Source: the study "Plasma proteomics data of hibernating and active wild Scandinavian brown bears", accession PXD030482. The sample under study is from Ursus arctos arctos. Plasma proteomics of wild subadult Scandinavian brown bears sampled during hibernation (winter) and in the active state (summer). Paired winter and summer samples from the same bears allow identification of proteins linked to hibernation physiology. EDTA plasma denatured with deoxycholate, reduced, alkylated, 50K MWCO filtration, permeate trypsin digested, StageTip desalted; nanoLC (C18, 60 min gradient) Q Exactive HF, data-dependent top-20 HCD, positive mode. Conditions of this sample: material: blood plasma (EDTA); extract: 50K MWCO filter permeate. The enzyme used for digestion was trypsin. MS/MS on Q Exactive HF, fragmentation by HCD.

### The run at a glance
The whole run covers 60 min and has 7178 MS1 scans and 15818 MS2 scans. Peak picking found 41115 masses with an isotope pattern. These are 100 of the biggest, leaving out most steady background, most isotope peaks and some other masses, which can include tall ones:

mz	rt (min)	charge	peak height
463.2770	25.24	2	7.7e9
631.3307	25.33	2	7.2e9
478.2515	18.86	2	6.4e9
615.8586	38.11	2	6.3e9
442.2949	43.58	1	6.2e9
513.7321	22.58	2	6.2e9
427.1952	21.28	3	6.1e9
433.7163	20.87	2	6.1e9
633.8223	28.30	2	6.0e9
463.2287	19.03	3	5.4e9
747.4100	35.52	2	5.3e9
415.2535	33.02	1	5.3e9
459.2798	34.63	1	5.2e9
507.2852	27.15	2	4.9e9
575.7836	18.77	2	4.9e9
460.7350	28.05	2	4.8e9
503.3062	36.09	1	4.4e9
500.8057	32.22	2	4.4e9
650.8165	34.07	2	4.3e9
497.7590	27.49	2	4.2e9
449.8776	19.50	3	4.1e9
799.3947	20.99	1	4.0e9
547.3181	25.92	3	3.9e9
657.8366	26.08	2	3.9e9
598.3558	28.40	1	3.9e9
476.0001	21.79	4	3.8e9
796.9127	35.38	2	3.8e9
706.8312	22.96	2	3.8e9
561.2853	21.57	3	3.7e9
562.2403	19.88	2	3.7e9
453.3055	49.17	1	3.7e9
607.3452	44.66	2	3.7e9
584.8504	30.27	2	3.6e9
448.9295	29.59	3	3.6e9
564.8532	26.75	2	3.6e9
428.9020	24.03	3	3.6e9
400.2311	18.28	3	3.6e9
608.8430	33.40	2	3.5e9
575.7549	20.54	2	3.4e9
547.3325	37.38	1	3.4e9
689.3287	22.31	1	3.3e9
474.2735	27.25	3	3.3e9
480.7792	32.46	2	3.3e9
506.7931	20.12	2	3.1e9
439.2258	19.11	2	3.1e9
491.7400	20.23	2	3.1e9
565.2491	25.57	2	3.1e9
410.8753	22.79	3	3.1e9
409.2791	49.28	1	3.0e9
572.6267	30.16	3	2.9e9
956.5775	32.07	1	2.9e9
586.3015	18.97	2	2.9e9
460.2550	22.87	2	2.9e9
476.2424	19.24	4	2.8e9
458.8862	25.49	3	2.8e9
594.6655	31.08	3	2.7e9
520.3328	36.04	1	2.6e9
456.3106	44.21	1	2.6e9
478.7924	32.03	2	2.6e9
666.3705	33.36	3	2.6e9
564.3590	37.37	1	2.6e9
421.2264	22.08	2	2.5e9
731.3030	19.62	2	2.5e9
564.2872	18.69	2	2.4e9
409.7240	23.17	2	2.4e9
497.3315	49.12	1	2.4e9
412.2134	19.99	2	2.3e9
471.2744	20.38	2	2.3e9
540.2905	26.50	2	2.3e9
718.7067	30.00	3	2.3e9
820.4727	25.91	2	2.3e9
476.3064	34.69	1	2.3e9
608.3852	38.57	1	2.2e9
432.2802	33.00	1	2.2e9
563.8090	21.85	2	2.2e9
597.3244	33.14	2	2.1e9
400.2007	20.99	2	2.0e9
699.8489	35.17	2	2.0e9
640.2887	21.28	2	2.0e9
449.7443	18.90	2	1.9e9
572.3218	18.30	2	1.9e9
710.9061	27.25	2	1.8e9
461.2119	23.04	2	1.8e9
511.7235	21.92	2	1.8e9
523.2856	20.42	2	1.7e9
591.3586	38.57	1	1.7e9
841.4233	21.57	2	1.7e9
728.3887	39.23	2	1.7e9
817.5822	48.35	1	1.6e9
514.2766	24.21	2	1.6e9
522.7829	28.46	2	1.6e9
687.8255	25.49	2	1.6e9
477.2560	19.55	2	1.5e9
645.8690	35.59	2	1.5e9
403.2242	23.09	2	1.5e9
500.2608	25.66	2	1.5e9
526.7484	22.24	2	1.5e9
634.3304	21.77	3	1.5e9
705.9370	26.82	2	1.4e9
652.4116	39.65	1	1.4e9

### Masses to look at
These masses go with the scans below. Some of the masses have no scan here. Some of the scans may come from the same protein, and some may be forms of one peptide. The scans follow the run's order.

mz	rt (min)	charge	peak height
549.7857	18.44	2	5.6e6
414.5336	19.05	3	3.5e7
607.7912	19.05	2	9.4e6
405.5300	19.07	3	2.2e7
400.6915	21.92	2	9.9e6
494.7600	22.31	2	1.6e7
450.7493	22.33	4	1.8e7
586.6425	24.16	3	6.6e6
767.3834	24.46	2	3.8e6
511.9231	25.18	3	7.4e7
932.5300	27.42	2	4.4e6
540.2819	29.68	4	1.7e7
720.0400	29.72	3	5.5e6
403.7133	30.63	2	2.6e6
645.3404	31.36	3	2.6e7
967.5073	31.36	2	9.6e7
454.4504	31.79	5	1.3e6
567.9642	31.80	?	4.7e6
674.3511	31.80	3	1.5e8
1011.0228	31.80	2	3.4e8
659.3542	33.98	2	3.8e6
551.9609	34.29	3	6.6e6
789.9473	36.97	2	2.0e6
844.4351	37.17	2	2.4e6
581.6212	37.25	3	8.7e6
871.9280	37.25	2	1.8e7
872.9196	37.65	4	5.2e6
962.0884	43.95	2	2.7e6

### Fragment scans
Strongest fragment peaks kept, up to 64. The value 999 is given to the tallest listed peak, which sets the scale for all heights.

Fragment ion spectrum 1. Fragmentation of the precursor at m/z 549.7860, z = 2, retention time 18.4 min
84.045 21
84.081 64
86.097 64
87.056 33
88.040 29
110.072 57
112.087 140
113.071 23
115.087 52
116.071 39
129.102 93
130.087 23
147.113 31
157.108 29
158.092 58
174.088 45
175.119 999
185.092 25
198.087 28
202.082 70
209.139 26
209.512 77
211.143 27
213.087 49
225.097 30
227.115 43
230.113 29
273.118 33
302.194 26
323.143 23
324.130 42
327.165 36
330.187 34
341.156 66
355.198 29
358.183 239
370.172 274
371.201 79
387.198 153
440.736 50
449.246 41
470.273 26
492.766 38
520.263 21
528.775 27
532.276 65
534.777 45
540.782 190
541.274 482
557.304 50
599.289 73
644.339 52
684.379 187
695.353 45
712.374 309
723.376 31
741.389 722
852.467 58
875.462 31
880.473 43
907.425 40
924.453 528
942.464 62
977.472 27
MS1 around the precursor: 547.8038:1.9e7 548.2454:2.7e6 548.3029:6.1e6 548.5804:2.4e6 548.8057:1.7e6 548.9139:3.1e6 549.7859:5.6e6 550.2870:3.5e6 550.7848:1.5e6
Best match: SNRPSGIPDR
Reliability: 99%
From: Ig-like domain-containing protein (A0A452QLV6, Ursus americanus)
Ions assigned:
y1 175.119
y3 387.198
y5 557.304
y6 644.339
y7 741.389
y7 2+ 371.201
y8 2+ 449.246
b2 202.082
b3 358.183
b6 599.289
b7 712.374
b9 924.453
y1-H2O 157.108
y1-NH3 158.092
y2-NH3 273.118
y3-NH3 370.172
y7-H2O 723.376
y8-NH3 2+ 440.736
b3-NH3 341.156
b7-NH3 695.353
b9-NH3 907.425
a2 174.088
a3 330.187
a7 684.379
precursor-H2O 2+ 540.782
precursor-NH3 2+ 541.274
internal PS 185.092
internal IP 211.143
internal PD 213.087
internal PSGI 355.198
L/I immonium 86.097
N immonium 87.056
D immonium 88.040
R-NH3 immonium 112.087

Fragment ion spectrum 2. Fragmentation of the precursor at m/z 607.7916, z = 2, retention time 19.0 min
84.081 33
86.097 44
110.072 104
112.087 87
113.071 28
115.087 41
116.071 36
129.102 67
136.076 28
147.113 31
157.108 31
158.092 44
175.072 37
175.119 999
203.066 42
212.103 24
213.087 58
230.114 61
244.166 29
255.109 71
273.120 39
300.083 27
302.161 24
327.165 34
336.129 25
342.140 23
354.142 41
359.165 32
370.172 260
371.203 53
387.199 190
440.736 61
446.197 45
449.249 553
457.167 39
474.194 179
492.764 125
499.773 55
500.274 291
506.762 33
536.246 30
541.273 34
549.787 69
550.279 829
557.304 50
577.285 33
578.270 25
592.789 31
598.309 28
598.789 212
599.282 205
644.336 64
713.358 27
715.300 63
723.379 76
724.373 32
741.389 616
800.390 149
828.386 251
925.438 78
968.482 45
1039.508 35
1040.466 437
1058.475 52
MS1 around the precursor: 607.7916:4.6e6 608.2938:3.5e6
Relative to scan 1, the neutral mass is about 116.01 Da heavier. Shared peaks include that scan's y1, y3, y5, y6, y7 and y8 2+. Shifted by that mass: that scan's b3 to 474.194 (b4 here), b6 to 715.300 (b7 here), b7 to 828.386 (b8 here), b9 to 1040.466 (b10 here).
Best match: DSN(deam)RPSGIPDR
Reliability: 99%
From: Ig-like domain-containing protein (A0A452QLV6, Ursus americanus)
Ions assigned:
y1 175.119
y3 387.199
y5 557.304
y6 644.336
y7 741.389
y8 2+ 449.249
y9 2+ 506.762
y10 2+ 550.279
b2 203.066
b4 474.194
b7 715.300
b8 828.386
b9 925.438
b10 1040.466
y1-H2O 157.108
y1-NH3 158.092
y2-NH3 273.120
y3-NH3 370.172
y7-H2O 723.379
y8-NH3 2+ 440.736
y10-H2O 2+ 541.273
b3-H2O 300.083
b4-NH3 457.167
a2 175.072
a4 446.197
a8 800.390
precursor-H2O 2+ 598.789
precursor-NH3 2+ 599.282
internal PD 213.087
internal SN(deam)R 359.165
L/I immonium 86.097
R-NH3 immonium 112.087

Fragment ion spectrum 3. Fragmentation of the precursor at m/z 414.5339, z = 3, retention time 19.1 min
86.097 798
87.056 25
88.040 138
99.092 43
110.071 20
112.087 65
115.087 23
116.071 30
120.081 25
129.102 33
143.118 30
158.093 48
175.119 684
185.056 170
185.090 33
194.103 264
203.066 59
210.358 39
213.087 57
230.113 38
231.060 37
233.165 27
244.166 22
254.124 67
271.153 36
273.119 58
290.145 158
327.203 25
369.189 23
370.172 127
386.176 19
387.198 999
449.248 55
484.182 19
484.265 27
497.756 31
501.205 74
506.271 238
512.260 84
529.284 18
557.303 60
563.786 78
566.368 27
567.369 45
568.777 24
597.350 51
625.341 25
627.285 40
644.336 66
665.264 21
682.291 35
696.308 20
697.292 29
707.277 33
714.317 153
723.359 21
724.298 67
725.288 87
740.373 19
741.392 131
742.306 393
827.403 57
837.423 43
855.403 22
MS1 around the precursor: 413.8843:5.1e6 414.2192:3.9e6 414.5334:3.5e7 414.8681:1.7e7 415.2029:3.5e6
Compared with scan 2, this peptide measures about 27.01 Da heavier. The peaks in common include that scan's y1, y3, y5, y6, y7 and y8 2+. Shifted by that mass, divided by the ion's charge: scan 2's b4 to 501.205, b7 to 742.306, b8 to 855.403, y10 2+ to 563.786.
Best match: DS(fo)NRPSGIPDR
Reliability: 60%
Not ruled out: (fo)-DSNRPSGIPDR, 25%
The peaks do not settle the modification site.
From: Ig-like domain-containing protein (A0A452QLV6, Ursus americanus)
Ions assigned for the leading candidate:
y1 175.119
y2 290.145
y3 387.198
y3 2+ 194.103
y5 557.303
y6 644.336
y7 741.392
y8 2+ 449.248
y9 2+ 506.271
y10 2+ 563.786
b2 231.060
b4 501.205
b7 742.306
b8 855.403
y1-NH3 158.093
y2-NH3 273.119
y3-H2O 369.189
y3-NH3 370.172
y9-NH3 2+ 497.756
b4-NH3 484.182
b7-H2O 724.298
b7-NH3 725.288
a1 88.040
a2 203.066
a7 714.317
a8 827.403
internal PS 185.090
internal PD 213.087
internal NR 271.153
internal S(fo)NR 386.176
L/I immonium 86.097
N immonium 87.056
R-NH3 immonium 112.087

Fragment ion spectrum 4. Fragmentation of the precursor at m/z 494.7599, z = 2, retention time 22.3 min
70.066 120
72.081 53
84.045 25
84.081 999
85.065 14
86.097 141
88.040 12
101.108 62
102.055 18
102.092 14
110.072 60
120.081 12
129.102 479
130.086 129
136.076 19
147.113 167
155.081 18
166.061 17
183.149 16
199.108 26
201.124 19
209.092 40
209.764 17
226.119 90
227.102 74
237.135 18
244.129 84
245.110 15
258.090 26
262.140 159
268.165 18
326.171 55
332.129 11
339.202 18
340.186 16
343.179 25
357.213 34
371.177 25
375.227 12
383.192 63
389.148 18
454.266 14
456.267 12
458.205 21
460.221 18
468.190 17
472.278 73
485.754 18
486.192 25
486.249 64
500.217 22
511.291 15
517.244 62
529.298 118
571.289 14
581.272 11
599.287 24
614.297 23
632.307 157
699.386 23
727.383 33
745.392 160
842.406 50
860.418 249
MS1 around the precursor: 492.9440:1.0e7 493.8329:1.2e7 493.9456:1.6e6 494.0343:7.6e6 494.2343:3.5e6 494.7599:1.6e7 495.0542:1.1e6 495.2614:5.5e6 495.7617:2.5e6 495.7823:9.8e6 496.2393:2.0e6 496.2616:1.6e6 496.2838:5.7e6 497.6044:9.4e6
Best match: KDLCGPLDK
Reliability: 99%
From: Alpha-1-acid glycoprotein (LOC103680130, A0A384DLK6, Ursus maritimus)
Ions assigned:
y1 147.113
y2 262.140
y3 375.227
y4 472.278
y5 529.298
y6 632.307
y7 745.392
y8 860.418
b2 244.129
b3 357.213
b4 460.221
b5 517.244
b6 614.297
b7 727.383
b8 842.406
y1-H2O 129.102
y1-NH3 130.086
y4-H2O 454.266
y5-H2O 511.291
b2-H2O 226.119
b2-NH3 227.102
b3-H2O 339.202
b3-NH3 340.186
b5-NH3 500.217
a1 101.108
a7 699.386
precursor-H2O 2+ 485.754
precursor-NH3 2+ 486.249
internal GP 155.081
internal CGP 258.090
internal GPL 268.165
internal PLD 326.171
internal DLC 332.129
internal LCGP 371.177
internal GPLD 383.192
internal DLCG 389.148
P immonium 70.066
K-NH3 immonium 84.081
L/I immonium 86.097
D immonium 88.040

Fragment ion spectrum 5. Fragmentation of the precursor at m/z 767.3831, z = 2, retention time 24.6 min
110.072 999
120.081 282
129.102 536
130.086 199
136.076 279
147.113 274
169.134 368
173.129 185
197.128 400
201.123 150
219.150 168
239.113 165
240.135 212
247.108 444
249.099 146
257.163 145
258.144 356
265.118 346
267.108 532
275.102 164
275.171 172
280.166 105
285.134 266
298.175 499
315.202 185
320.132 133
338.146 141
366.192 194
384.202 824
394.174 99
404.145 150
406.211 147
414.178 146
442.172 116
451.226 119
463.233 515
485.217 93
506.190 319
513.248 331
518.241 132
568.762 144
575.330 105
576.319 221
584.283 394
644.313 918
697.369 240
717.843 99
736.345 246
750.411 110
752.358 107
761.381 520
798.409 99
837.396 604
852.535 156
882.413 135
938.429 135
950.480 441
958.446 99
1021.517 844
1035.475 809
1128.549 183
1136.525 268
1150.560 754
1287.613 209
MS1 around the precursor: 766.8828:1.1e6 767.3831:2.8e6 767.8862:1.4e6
Best match: VFHEAITC(cam)IGMQK
Reliability: 99%
From: Alpha-1-acid glycoprotein (LOC103680130, A0A384DLK6, Ursus maritimus)
Ions assigned:
y1 147.113
y2 275.171
y3 406.211
y4 463.233
y5 576.319
y6 736.345
y7 837.396
y8 950.480
y9 1021.517
y10 1150.560
y11 1287.613
y11 2+ 644.313
y12 2+ 717.843
b3 384.202
b4 513.248
b5 584.283
b6 697.369
b7 798.409
b8 958.446
b10 1128.549
y1-H2O 129.102
y1-NH3 130.086
y2-H2O 257.163
y2-NH3 258.144
b3-H2O 366.192
a2 219.150
internal HE-CO 239.113
internal HE-H2O 249.099
internal HE 267.108
internal FH 285.134
internal HEA-H2O 320.132
internal HEA 338.146
internal FHE 414.178
internal HEAI 451.226
internal FHEA 485.217
H immonium 110.072
F immonium 120.081

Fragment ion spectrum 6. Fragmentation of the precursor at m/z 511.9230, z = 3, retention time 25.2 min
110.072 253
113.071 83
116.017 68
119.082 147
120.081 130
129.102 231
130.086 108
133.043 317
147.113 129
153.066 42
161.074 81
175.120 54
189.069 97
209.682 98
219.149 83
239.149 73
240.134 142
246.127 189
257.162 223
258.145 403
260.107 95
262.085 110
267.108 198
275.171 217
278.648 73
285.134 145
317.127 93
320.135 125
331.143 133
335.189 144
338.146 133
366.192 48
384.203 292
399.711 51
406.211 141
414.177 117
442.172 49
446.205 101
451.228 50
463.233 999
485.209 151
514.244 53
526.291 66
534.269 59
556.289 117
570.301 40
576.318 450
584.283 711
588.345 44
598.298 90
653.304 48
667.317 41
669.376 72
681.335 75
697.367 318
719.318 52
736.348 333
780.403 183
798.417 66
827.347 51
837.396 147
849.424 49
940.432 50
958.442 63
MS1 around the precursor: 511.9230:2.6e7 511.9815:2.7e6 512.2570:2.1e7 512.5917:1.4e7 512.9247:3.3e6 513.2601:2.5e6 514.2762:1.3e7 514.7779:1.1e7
The same neutral mass as scan 5, at another charge. Shared peaks include scan 5's b8, y1, y2, y3, y4, y5, y6 and y7.
Best match: VFHEAITC(cam)IGMQK
Reliability: 99%
From: Alpha-1-acid glycoprotein (LOC103680130, A0A384DLK6, Ursus maritimus)
Ions assigned:
y1 147.113
y2 275.171
y3 406.211
y4 463.233
y5 576.318
y6 736.348
y7 837.396
b3 384.203
b5 584.283
b6 697.367
b7 798.417
b7 2+ 399.711
b8 958.442
y1-H2O 129.102
y1-NH3 130.086
y2-H2O 257.162
y2-NH3 258.145
y4-NH3 446.205
y6-NH3 719.318
b3-H2O 366.192
b7-H2O 780.403
b8-H2O 940.432
a2 219.149
a5 556.289
a6 669.376
internal GM-CO 161.074
internal GM 189.069
internal MQ 260.107
internal TC(cam) 262.085
internal HE 267.108
internal FH 285.134
internal GMQ 317.127
internal HEA-H2O 320.135
internal C(cam)IG 331.143
internal HEA 338.146
internal FHE 414.177
internal HEAI 451.228
H immonium 110.072
F immonium 120.081
C(cam) immonium 133.043

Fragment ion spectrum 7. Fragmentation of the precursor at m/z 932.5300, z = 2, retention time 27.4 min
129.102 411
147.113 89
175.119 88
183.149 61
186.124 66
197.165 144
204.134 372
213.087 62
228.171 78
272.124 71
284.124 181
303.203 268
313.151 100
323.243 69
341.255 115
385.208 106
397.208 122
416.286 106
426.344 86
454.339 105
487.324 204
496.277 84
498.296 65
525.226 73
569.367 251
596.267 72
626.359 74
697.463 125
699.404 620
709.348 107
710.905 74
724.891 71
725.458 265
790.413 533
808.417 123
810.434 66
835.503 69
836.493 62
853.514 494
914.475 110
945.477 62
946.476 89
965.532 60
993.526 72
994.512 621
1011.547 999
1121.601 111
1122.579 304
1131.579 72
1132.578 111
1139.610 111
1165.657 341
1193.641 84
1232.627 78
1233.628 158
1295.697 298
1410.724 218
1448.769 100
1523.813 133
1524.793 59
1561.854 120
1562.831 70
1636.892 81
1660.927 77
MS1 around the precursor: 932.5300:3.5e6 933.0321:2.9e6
Best match: KVLLDGVQPSQPDALVGK
Reliability: 75%
Ions assigned:
y1 147.113
y2 204.134
y3 303.203
y4 416.286
y5 487.324
y7 699.404
y10 1011.547
y11 1139.610
y13 1295.697
y14 1410.724
y15 1523.813
y16 1636.892
b2 228.171
b3 341.255
b4 454.339
b5 569.367
b7 725.458
b8 853.514
b11 1165.657
b14 1448.769
b14 2+ 724.891
b15 1561.854
b16 1660.927
y1-H2O 129.102
y2-H2O 186.124
y8-NH3 810.434
y10-NH3 994.512
y11-H2O 1121.601
y11-NH3 1122.579
b3-H2O 323.243
b8-H2O 835.503
b8-NH3 836.493
a4 426.344
a7 697.463
internal PD 213.087
internal DGV 272.124
internal PDA 284.124
internal QPS 313.151
internal LDGV 385.208
internal PDAL 397.208
internal PDALV 496.277
internal PSQPDA 596.267

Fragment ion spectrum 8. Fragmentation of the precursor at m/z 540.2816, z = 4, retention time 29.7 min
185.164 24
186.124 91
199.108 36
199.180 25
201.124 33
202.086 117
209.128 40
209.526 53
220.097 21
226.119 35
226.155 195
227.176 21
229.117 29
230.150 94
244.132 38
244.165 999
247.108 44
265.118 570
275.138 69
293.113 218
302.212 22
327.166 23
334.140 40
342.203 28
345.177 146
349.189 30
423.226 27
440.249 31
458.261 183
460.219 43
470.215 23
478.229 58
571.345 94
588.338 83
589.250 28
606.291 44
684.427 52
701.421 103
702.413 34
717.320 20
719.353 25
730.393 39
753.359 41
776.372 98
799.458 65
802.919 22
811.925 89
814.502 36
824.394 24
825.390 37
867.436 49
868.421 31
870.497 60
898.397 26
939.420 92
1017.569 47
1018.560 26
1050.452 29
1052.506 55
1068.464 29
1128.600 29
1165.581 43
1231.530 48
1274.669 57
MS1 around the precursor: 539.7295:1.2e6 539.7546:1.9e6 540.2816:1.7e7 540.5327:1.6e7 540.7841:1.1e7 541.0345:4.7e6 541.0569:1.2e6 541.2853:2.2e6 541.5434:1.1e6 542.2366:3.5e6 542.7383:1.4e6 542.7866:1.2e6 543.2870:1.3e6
Best match: YEYGKEQFADLLLTKDPK
Reliability: 90%
From: Alpha-1-acid glycoprotein (LOC103680130, A0A384DLK6, Ursus maritimus)
Ions assigned:
y2 244.165
y5 588.338
y6 701.421
y7 814.502
b2 293.113
b7 898.397
b10 1231.530
y2-H2O 226.155
y6-H2O 2+ 342.203
a2 265.118
internal GK 186.124
internal LL-CO 199.180
internal DL-CO 201.124
internal LL 227.176
internal DL 229.117
internal TK 230.150
internal KD 244.132
internal TKD-H2O 327.166
internal FAD 334.140
internal TKD 345.177
internal YGK 349.189
internal LTKD 458.261
internal EYGK 478.229

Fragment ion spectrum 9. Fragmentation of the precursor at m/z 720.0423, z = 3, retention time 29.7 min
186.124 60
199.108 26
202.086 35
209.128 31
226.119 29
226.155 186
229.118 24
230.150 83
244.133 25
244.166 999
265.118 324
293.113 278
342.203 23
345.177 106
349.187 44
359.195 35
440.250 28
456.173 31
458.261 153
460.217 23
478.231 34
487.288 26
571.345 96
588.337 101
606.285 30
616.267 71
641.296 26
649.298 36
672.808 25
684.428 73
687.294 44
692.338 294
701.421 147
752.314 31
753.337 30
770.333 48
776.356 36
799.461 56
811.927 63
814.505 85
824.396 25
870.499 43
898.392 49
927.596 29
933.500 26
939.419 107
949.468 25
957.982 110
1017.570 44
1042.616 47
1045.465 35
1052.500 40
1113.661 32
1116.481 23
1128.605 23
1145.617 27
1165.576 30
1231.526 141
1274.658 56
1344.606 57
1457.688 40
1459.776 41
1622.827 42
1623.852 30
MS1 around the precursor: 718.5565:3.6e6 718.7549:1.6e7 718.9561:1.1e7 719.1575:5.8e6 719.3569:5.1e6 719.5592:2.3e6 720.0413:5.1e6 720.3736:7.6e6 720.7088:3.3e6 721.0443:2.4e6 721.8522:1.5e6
Same neutral mass as scan 8, at another charge and at about the same time. Recurring here: that scan's b2, b7, b10, y2, y5, y6 and y7.
Best match: YEYGKEQFADLLLTKDPK
Reliability: 99%
From: Alpha-1-acid glycoprotein (LOC103680130, A0A384DLK6, Ursus maritimus)
Ions assigned:
y2 244.166
y3 359.195
y4 487.288
y5 588.337
y6 701.421
y7 814.505
y8 927.596
y9 1042.616
y10 1113.661
y16 2+ 933.500
b2 293.113
b3 456.173
b5 641.296
b6 770.333
b7 898.392
b8 1045.465
b9 1116.481
b10 1231.526
b10 2+ 616.267
b11 1344.606
b11 2+ 672.808
b12 1457.688
b16 2+ 957.982
y2-H2O 226.155
y6-H2O 2+ 342.203
b6-H2O 752.314
b16-NH3 2+ 949.468
a2 265.118
internal GK 186.124
internal DL 229.118
internal TK 230.150
internal TKD 345.177
internal YGK 349.187
internal LTKD 458.261
internal EYGK 478.231

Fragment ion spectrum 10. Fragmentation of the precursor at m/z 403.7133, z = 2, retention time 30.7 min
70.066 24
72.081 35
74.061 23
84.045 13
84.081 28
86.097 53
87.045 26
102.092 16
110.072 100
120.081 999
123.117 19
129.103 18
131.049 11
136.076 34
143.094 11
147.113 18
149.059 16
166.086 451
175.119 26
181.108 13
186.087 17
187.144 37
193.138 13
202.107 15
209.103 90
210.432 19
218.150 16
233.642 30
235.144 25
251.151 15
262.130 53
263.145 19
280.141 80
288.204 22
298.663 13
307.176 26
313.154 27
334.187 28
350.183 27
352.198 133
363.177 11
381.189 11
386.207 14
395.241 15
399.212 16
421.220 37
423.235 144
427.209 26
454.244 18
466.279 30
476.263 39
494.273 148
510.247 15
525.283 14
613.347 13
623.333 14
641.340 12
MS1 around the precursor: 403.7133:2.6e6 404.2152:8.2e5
Best match: TIHAAFF
Reliability: 80%
From: Alpha-1-acid glycoprotein (LOC103680130, A0A384DLK6, Ursus maritimus), if the peptide is right
Ions assigned:
y1 166.086
y2 313.154
b3 352.198
b4 423.235
b5 494.273
b6 641.340
b3-H2O 334.187
b5-H2O 476.263
b6-H2O 623.333
a1 74.061
a2 187.144
a4 395.241
a5 466.279
a6 613.347
internal HA-CO 181.108
internal HA 209.103
internal IH 251.151
internal HAA 280.141
internal HAAF 427.209
L/I immonium 86.097
H immonium 110.072
F immonium 120.081

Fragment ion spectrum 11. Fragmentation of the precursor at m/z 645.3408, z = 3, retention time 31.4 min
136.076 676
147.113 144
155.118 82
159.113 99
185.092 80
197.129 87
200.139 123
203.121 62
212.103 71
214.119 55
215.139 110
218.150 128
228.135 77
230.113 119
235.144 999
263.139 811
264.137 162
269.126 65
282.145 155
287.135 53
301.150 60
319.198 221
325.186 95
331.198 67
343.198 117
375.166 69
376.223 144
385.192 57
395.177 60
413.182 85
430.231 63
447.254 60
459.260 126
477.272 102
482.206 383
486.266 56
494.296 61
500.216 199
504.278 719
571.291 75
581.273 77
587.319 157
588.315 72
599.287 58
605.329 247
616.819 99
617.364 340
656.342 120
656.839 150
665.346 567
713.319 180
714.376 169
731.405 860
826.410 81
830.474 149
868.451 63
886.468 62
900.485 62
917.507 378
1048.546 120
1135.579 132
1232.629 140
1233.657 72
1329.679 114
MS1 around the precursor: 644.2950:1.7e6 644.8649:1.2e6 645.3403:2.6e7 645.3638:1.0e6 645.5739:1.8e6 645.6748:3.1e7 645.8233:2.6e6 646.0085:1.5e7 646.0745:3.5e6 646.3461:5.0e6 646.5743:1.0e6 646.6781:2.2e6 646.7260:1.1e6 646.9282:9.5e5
Best match: YVLTQPPSMSVNLGQTAK
Reliability: 99%
From: Ig-like domain-containing protein (A0A452QLV6, Ursus americanus)
Ions assigned:
y1 147.113
y2 218.150
y3 319.198
y4 447.254
y5 504.278
y6 617.364
y7 731.405
y8 830.474
y9 917.507
y9 2+ 459.260
y10 1048.546
y11 1135.579
y12 1232.629
y12 2+ 616.819
y13 1329.679
y13 2+ 665.346
b2 263.139
b3 376.223
b4 477.272
b5 605.329
b8 886.468
y2-H2O 200.139
y4-NH3 430.231
y5-H2O 486.266
y7-NH3 714.376
y9-NH3 900.485
y13-H2O 2+ 656.342
b5-H2O 587.319
b8-H2O 868.451
a2 235.144
internal PS 185.092
internal LT-H2O 197.129
internal TQ-H2O 212.103
internal VN 214.119
internal LT 215.139
internal NL 228.135
internal TQ 230.113
internal GQT-H2O 269.126
internal PPS 282.145
internal GQT 287.135
internal SVN 301.150
internal LTQ-H2O 325.186
internal LTQ 343.198
internal PPSMS 500.216
internal PPSMSV 599.287
Y immonium 136.076
y13-H2O 2+ M+1 656.839

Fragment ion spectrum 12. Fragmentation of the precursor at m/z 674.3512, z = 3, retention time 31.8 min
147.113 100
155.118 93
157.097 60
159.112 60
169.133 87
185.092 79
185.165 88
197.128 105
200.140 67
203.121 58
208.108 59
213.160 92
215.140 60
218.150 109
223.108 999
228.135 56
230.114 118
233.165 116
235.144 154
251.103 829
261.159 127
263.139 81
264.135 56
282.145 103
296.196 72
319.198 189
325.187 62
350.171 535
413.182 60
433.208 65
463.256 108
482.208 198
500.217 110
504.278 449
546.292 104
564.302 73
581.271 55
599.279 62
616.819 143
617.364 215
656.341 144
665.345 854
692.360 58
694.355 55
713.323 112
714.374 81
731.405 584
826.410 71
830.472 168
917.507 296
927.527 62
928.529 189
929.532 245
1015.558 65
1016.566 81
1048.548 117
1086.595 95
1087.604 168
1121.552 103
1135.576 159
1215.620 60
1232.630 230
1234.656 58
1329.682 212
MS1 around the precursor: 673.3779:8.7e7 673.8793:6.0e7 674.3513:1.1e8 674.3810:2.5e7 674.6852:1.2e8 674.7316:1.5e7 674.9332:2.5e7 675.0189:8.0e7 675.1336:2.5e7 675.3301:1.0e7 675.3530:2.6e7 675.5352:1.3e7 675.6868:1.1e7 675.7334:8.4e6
Against scan 11, this peptide measures about 87.03 Da heavier. Recurring here: that scan's y8, y9, y10, y11, y12, y12 2+, y13 and y13 2+. Moved by the same mass: scan 11's b2 to 350.171 (b3 here), b3 to 463.256 (b4 here), b4 to 564.302 (b5 here), b5 to 692.360 (b6 here).
Best match: SYVLTQPPSMSVNLGQTAK
Reliability: 99%
From: Ig-like domain-containing protein (A0A452QLV6, Ursus americanus)
Ions assigned:
y1 147.113
y2 218.150
y3 319.198
y5 504.278
y6 617.364
y7 731.405
y8 830.472
y9 917.507
y10 1048.548
y11 1135.576
y12 1232.630
y12 2+ 616.819
y13 1329.682
y13 2+ 665.345
b2 251.103
b3 350.171
b4 463.256
b5 564.302
b6 692.360
y2-H2O 200.140
y7-NH3 714.374
y13-H2O 2+ 656.341
b5-H2O 546.292
a2 223.108
internal PS-CO 157.097
internal PS 185.092
internal VL-CO 185.165
internal LT-H2O 197.128
internal VL 213.160
internal LT 215.140
internal NL 228.135
internal TQ 230.114
internal YV-CO 235.144
internal YV 263.139
internal PPS-H2O 264.135
internal PPS 282.145
internal PPSM 413.182
internal PPSMS 500.217

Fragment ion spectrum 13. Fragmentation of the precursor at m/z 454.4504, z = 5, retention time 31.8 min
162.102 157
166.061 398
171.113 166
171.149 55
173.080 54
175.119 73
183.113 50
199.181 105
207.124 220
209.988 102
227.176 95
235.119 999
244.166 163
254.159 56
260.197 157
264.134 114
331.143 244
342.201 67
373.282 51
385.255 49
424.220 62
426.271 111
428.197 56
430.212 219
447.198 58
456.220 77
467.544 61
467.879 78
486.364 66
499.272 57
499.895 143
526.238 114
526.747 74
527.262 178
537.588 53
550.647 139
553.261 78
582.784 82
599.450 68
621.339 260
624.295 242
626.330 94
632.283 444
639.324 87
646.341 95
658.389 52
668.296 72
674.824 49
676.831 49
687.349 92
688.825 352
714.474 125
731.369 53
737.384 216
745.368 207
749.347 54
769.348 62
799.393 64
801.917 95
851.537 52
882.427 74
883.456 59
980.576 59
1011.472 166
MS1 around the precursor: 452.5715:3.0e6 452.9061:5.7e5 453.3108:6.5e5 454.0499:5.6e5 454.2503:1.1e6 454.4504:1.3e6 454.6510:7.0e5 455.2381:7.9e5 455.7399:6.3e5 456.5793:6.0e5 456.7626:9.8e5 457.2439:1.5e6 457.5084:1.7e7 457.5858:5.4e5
Best match: AVPHPDSRPDTIEHDLLLLK selected as M+2
Reliability: 99%
From: Complement factor D (CFD, A0A452QMJ5, Ursus americanus)
Ions assigned:
y2 260.197
y3 373.282
y4 486.364
y5 599.450
y6 714.474
y7 851.537
y7 2+ 426.271
y8 980.576
y14 3+ 550.647
y16 3+ 621.339
b2 171.113
b16-NH3 2+ 882.427

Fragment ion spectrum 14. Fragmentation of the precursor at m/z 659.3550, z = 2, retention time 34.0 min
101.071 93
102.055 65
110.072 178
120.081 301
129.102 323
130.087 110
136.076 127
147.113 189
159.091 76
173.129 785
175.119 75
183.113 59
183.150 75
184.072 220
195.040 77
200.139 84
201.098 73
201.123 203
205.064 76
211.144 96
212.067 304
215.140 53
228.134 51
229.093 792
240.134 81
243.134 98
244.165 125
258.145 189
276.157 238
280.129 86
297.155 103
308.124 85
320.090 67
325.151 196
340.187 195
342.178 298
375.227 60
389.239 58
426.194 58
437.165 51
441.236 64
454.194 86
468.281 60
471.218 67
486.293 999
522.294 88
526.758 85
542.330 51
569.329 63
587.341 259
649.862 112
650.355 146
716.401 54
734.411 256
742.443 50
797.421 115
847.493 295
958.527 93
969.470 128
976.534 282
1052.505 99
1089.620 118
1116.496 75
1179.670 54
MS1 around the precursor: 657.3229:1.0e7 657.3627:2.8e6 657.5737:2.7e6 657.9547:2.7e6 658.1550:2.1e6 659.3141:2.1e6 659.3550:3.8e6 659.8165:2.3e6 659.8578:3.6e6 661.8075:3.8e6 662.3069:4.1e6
Best match: NNLELFTPLEK
Reliability: 99%
From: Vitamin K-dependent protein S (PROS1, A0A384D6Q6, Ursus maritimus)
Ions assigned:
y1 147.113
y2 276.157
y3 389.239
y4 486.293
y5 587.341
y6 734.411
y7 847.493
y8 976.534
y9 1089.620
b2 229.093
b3 342.178
b4 471.218
y1-H2O 129.102
y1-NH3 130.087
y2-H2O 258.145
y4-H2O 468.281
y5-H2O 569.329
y6-H2O 716.401
y8-H2O 958.527
b2-NH3 212.067
b3-NH3 325.151
b4-NH3 454.194
a2 201.098
precursor-H2O 2+ 650.355
internal PL-CO 183.150
internal NL-CO 200.139
internal PL 211.144
internal LE-CO 215.140
internal NL 228.134
internal LE 243.134
internal PLE 340.187
internal TPLE 441.236
E immonium 102.055
F immonium 120.081

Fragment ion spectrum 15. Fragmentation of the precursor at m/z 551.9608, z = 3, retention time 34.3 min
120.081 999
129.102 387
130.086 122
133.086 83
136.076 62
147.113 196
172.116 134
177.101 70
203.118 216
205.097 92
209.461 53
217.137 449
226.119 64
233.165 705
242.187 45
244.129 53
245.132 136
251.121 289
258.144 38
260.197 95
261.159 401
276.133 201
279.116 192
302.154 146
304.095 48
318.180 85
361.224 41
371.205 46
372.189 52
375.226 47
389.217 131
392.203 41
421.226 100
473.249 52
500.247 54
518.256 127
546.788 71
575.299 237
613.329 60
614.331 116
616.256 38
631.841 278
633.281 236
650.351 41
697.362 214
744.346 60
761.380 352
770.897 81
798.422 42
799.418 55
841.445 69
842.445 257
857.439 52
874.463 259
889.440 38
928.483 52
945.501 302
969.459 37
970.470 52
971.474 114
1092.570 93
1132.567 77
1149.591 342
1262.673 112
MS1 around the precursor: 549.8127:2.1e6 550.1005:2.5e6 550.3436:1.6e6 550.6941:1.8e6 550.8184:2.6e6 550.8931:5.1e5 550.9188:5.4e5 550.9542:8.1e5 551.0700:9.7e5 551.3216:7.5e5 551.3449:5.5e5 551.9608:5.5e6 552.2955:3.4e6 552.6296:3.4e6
Best match: IFMLGFALKDEQNK
Reliability: 99%
From: a variant or close relative of Alpha-1-acid glycoprotein (LOC103680130, A0A384DLK6, Ursus maritimus)
Ions assigned:
y1 147.113
y3 389.217
y4 518.256
y5 633.281
y6 761.380
y7 874.463
y8 945.501
y8 2+ 473.249
y9 1092.570
y9 2+ 546.788
y10 1149.591
y10 2+ 575.299
y11 1262.673
y11 2+ 631.841
y13 2+ 770.897
b2 261.159
b3 392.203
b12 2+ 697.362
y1-H2O 129.102
y1-NH3 130.086
y2-NH3 244.129
y3-H2O 371.205
y3-NH3 372.189
y4-H2O 500.247
y4-NH3 2+ 251.121
y5-NH3 616.256
y6-NH3 744.346
y7-NH3 857.439
y10-NH3 1132.567
a2 233.165
internal GF-CO 177.101
internal GF 205.097
internal ML-CO 217.137
internal LK 242.187
internal ML 245.132
internal GFA 276.133
internal FM 279.116
internal MLG 302.154
internal LGF 318.180
F immonium 120.081

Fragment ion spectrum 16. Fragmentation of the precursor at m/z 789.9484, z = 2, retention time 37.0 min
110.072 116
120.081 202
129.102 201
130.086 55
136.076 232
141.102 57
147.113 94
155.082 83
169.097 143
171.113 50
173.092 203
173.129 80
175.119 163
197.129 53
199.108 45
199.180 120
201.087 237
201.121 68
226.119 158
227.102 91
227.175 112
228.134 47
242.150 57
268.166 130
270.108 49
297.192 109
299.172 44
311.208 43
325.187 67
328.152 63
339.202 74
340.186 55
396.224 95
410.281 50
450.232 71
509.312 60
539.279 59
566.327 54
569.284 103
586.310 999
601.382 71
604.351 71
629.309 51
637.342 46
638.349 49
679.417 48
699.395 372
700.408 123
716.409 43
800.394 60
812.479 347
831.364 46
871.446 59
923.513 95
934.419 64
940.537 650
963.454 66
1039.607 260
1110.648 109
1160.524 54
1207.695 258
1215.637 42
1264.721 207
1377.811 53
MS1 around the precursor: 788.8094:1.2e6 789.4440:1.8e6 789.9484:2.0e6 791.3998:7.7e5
Best match: AELGPAVQLLPWQR selected as M+1
Reliability: 99%
From: Complement factor D (CFD, A0A452QMJ5, Ursus americanus)
Ions assigned:
y1 175.119
y4 586.310
y5 699.395
y6 812.479
y7 940.537
y8 1039.607
y9 1110.648
y10 1207.695
y10 2+ 604.351
y11 1264.721
y12 1377.811
b2 201.087
b6 539.279
b7 638.349
y4-NH3 569.284
y7-NH3 923.513
b5-H2O 450.232
a2 173.092
internal PA-CO 141.102
internal GP 155.082
internal PA 169.097
internal LG 171.113
internal LL-CO 199.180
internal GPA 226.119
internal LL 227.175
internal VQ 228.134
internal QL 242.150
internal LGP 268.166
internal AVQ 299.172
internal GPAV 325.187
internal LGPA 339.202
internal PAVQ 396.224
internal PAVQL 509.312

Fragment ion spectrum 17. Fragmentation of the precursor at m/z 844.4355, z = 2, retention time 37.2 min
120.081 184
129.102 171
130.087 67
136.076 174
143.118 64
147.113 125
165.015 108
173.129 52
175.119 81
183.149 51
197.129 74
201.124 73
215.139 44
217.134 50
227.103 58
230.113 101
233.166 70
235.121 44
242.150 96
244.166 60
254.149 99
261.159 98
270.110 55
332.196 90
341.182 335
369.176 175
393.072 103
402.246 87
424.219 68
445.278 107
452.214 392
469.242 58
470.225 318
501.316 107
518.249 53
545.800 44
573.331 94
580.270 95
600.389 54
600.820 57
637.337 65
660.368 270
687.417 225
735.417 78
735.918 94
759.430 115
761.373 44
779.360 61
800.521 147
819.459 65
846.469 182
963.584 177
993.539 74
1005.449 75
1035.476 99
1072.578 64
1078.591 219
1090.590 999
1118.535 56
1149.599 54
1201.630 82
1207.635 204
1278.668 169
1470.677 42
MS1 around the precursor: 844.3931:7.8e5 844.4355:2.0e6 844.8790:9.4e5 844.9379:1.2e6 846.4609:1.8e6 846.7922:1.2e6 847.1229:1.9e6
Best match: IFMFGFALKDEQNK
Reliability: 90%
From: Alpha-1-acid glycoprotein (LOC103680130, A0A384DLK6, Ursus maritimus)
Ions assigned:
y1 147.113
y4 518.249
y6 761.373
y10 1149.599
b2 261.159
y1-H2O 129.102
y1-NH3 130.087
y11-H2O 1278.668
y13-NH3 2+ 779.360
a2 233.166
F immonium 120.081

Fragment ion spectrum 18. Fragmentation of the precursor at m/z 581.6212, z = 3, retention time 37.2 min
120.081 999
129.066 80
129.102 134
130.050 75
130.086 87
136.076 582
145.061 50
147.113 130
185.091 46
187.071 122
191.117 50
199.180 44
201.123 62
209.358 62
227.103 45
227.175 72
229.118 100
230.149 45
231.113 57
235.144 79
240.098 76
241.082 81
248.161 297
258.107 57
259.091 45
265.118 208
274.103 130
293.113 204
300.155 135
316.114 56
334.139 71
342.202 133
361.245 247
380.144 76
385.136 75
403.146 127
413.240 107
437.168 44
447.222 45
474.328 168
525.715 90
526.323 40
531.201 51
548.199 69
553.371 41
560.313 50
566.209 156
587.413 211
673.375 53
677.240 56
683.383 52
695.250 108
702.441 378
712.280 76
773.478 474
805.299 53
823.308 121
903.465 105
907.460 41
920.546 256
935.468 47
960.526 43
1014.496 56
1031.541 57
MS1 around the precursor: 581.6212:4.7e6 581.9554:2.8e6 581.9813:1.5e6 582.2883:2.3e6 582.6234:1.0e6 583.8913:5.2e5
Best match: YESGEEQFADLLLTK
Reliability: 99%
From: a variant or close relative of Alpha-1-acid glycoprotein (LOC103680130, A0A384DLK6, Ursus maritimus)
Ions assigned:
y1 147.113
y2 248.161
y3 361.245
y4 474.328
y5 587.413
y6 702.441
y7 773.478
y8 920.546
b2 293.113
b3 380.144
b4 437.168
b5 566.209
b6 695.250
b7 823.308
y1-H2O 129.102
y1-NH3 130.086
y2-H2O 230.149
b5-H2O 548.199
b6-H2O 677.240
b7-H2O 805.299
a2 265.118
internal SG 145.061
internal GE 187.071
internal LL-CO 199.180
internal DL-CO 201.123
internal LL 227.175
internal DL 229.118
internal EQ-H2O 240.098
internal EE-H2O 241.082
internal EQ 258.107
internal EE 259.091
internal ESG 274.103
internal ADL 300.155
internal GEE 316.114
internal FAD 334.139
internal DLL 342.202
internal ESGE 403.146
internal ADLL 413.240
internal FADL 447.222
F immonium 120.081
Y immonium 136.076

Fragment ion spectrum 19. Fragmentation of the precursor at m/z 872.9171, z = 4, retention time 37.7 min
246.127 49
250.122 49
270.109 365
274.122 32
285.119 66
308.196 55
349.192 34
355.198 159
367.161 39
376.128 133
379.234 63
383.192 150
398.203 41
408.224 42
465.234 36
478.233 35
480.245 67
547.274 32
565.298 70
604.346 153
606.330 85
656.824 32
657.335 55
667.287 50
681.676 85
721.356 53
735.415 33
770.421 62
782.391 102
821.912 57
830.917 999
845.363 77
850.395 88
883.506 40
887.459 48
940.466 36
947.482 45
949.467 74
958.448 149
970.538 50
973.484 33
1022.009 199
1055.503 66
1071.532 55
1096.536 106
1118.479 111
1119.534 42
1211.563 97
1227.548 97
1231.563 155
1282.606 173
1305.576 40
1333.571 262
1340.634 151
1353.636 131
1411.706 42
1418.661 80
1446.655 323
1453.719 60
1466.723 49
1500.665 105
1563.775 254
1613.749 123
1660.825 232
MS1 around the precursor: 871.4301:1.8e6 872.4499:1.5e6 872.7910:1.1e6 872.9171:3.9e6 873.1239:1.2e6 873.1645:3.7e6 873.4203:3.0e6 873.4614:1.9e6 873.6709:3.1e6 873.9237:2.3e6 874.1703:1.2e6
Best match: VPFDAATLHTSTAMAAQHSMDDDGTGQKQIWR selected as M+2
Reliability: 55%
From: Gelsolin (GSN, A0A452QF67, Ursus americanus), if the peptide is right
Ions assigned:
y12 1418.661
b13 2+ 656.824

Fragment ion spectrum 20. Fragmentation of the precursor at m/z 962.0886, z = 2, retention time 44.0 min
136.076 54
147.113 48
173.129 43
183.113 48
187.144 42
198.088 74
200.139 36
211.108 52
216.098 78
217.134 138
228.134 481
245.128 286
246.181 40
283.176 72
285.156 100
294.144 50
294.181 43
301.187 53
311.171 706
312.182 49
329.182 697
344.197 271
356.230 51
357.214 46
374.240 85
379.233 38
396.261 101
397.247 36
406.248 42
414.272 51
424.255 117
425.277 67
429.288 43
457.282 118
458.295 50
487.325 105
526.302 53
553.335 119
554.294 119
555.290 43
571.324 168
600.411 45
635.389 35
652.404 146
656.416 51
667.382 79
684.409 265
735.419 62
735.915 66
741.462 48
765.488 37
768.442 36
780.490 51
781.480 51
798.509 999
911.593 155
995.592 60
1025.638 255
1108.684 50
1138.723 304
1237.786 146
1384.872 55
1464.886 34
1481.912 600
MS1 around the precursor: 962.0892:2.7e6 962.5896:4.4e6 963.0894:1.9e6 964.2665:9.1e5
Best match: LNTLPFVLNIPTLLQVK
Reliability: 75%
Ions assigned:
y1 147.113
y2 246.181
y3 374.240
y4 487.325
y5 600.411
y7 798.509
y8 911.593
y9 1025.638
y10 1138.723
y11 1237.786
y12 1384.872
y13 1481.912
y13 2+ 741.462
b2 228.134
b3 329.182
y3-H2O 356.230
y3-NH3 357.214
y7-NH3 781.480
y13-NH3 1464.886
b2-NH3 211.108
b3-H2O 311.171
b4-H2O 424.255
a2 200.139
a3 301.187
internal NT-H2O 198.088
internal NT 216.098
internal PF-CO 217.134
internal PF 245.128
internal PFV 344.197
internal IPTL 425.277
internal LPFV 457.282
internal PTLLQ 553.335
internal PFVLN 571.324
internal PTLLQV 652.404
internal PFVLNI 684.409

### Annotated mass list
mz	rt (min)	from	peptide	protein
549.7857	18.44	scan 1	SNRPSGIPDR	Ig-like domain-containing protein (A0A452QLV6)
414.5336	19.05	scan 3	DS(fo)NRPSGIPDR (site uncertain)	Ig-like domain-containing protein (A0A452QLV6)
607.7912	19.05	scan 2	DSN(deam)RPSGIPDR	Ig-like domain-containing protein (A0A452QLV6)
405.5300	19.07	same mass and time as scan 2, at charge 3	DSN(deam)RPSGIPDR	Ig-like domain-containing protein (A0A452QLV6)
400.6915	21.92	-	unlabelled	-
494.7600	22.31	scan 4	KDLCGPLDK	Alpha-1-acid glycoprotein (A0A384DLK6)
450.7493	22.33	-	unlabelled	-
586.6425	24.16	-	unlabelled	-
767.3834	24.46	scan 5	VFHEAITC(cam)IGMQK	Alpha-1-acid glycoprotein (A0A384DLK6)
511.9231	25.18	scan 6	VFHEAITC(cam)IGMQK	Alpha-1-acid glycoprotein (A0A384DLK6)
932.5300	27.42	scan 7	KVLLDGVQPSQPDALVGK (uncertain)	-
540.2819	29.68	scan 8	YEYGKEQFADLLLTKDPK	Alpha-1-acid glycoprotein (A0A384DLK6)
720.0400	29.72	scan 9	YEYGKEQFADLLLTKDPK	Alpha-1-acid glycoprotein (A0A384DLK6)
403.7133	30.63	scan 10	TIHAAFF (uncertain)	Alpha-1-acid glycoprotein (A0A384DLK6), if the peptide is right
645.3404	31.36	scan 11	YVLTQPPSMSVNLGQTAK	Ig-like domain-containing protein (A0A452QLV6)
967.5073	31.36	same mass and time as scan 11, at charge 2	YVLTQPPSMSVNLGQTAK	Ig-like domain-containing protein (A0A452QLV6)
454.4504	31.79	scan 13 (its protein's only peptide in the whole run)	AVPHPDSRPDTIEHDLLLLK selected as M+2	CFD (rests on one peptide)
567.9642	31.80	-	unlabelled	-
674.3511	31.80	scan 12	SYVLTQPPSMSVNLGQTAK	Ig-like domain-containing protein (A0A452QLV6)
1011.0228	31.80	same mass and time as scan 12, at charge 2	SYVLTQPPSMSVNLGQTAK	Ig-like domain-containing protein (A0A452QLV6)
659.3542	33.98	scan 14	NNLELFTPLEK	PROS1
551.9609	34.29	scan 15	IFMLGFALKDEQNK	a variant or close relative of Alpha-1-acid glycoprotein (A0A384DLK6)
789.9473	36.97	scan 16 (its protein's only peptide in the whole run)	AELGPAVQLLPWQR selected as M+1	CFD (rests on one peptide)
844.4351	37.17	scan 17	IFMFGFALKDEQNK	Alpha-1-acid glycoprotein (A0A384DLK6)
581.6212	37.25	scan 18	YESGEEQFADLLLTK	a variant or close relative of Alpha-1-acid glycoprotein (A0A384DLK6)
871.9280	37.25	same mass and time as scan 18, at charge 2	YESGEEQFADLLLTK	a variant or close relative of Alpha-1-acid glycoprotein (A0A384DLK6)
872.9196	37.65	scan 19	VPFDAATLHTSTAMAAQHSMDDDGTGQKQIWR selected as M+2 (uncertain)	GSN, if the peptide is right
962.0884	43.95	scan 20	LNTLPFVLNIPTLLQVK (uncertain)	-

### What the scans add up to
- Scans 1, 2, 3, 11 and 12: 4 peptides of Ig-like domain-containing protein (A0A452QLV6, Ursus americanus). These scans cover residues 3-21 and 52-62 of its 106 residues.
- Scans 4, 5, 6, 8, 9, 15, 17 and 18: 6 peptides of Alpha-1-acid glycoprotein (LOC103680130, A0A384DLK6, Ursus maritimus) or of its close relatives. Scan 10 may belong here too.
- Scans 13 and 16: 2 peptides of Complement factor D (CFD, A0A452QMJ5, Ursus americanus). These scans cover residues 101-120 and 125-138 of its 259 residues.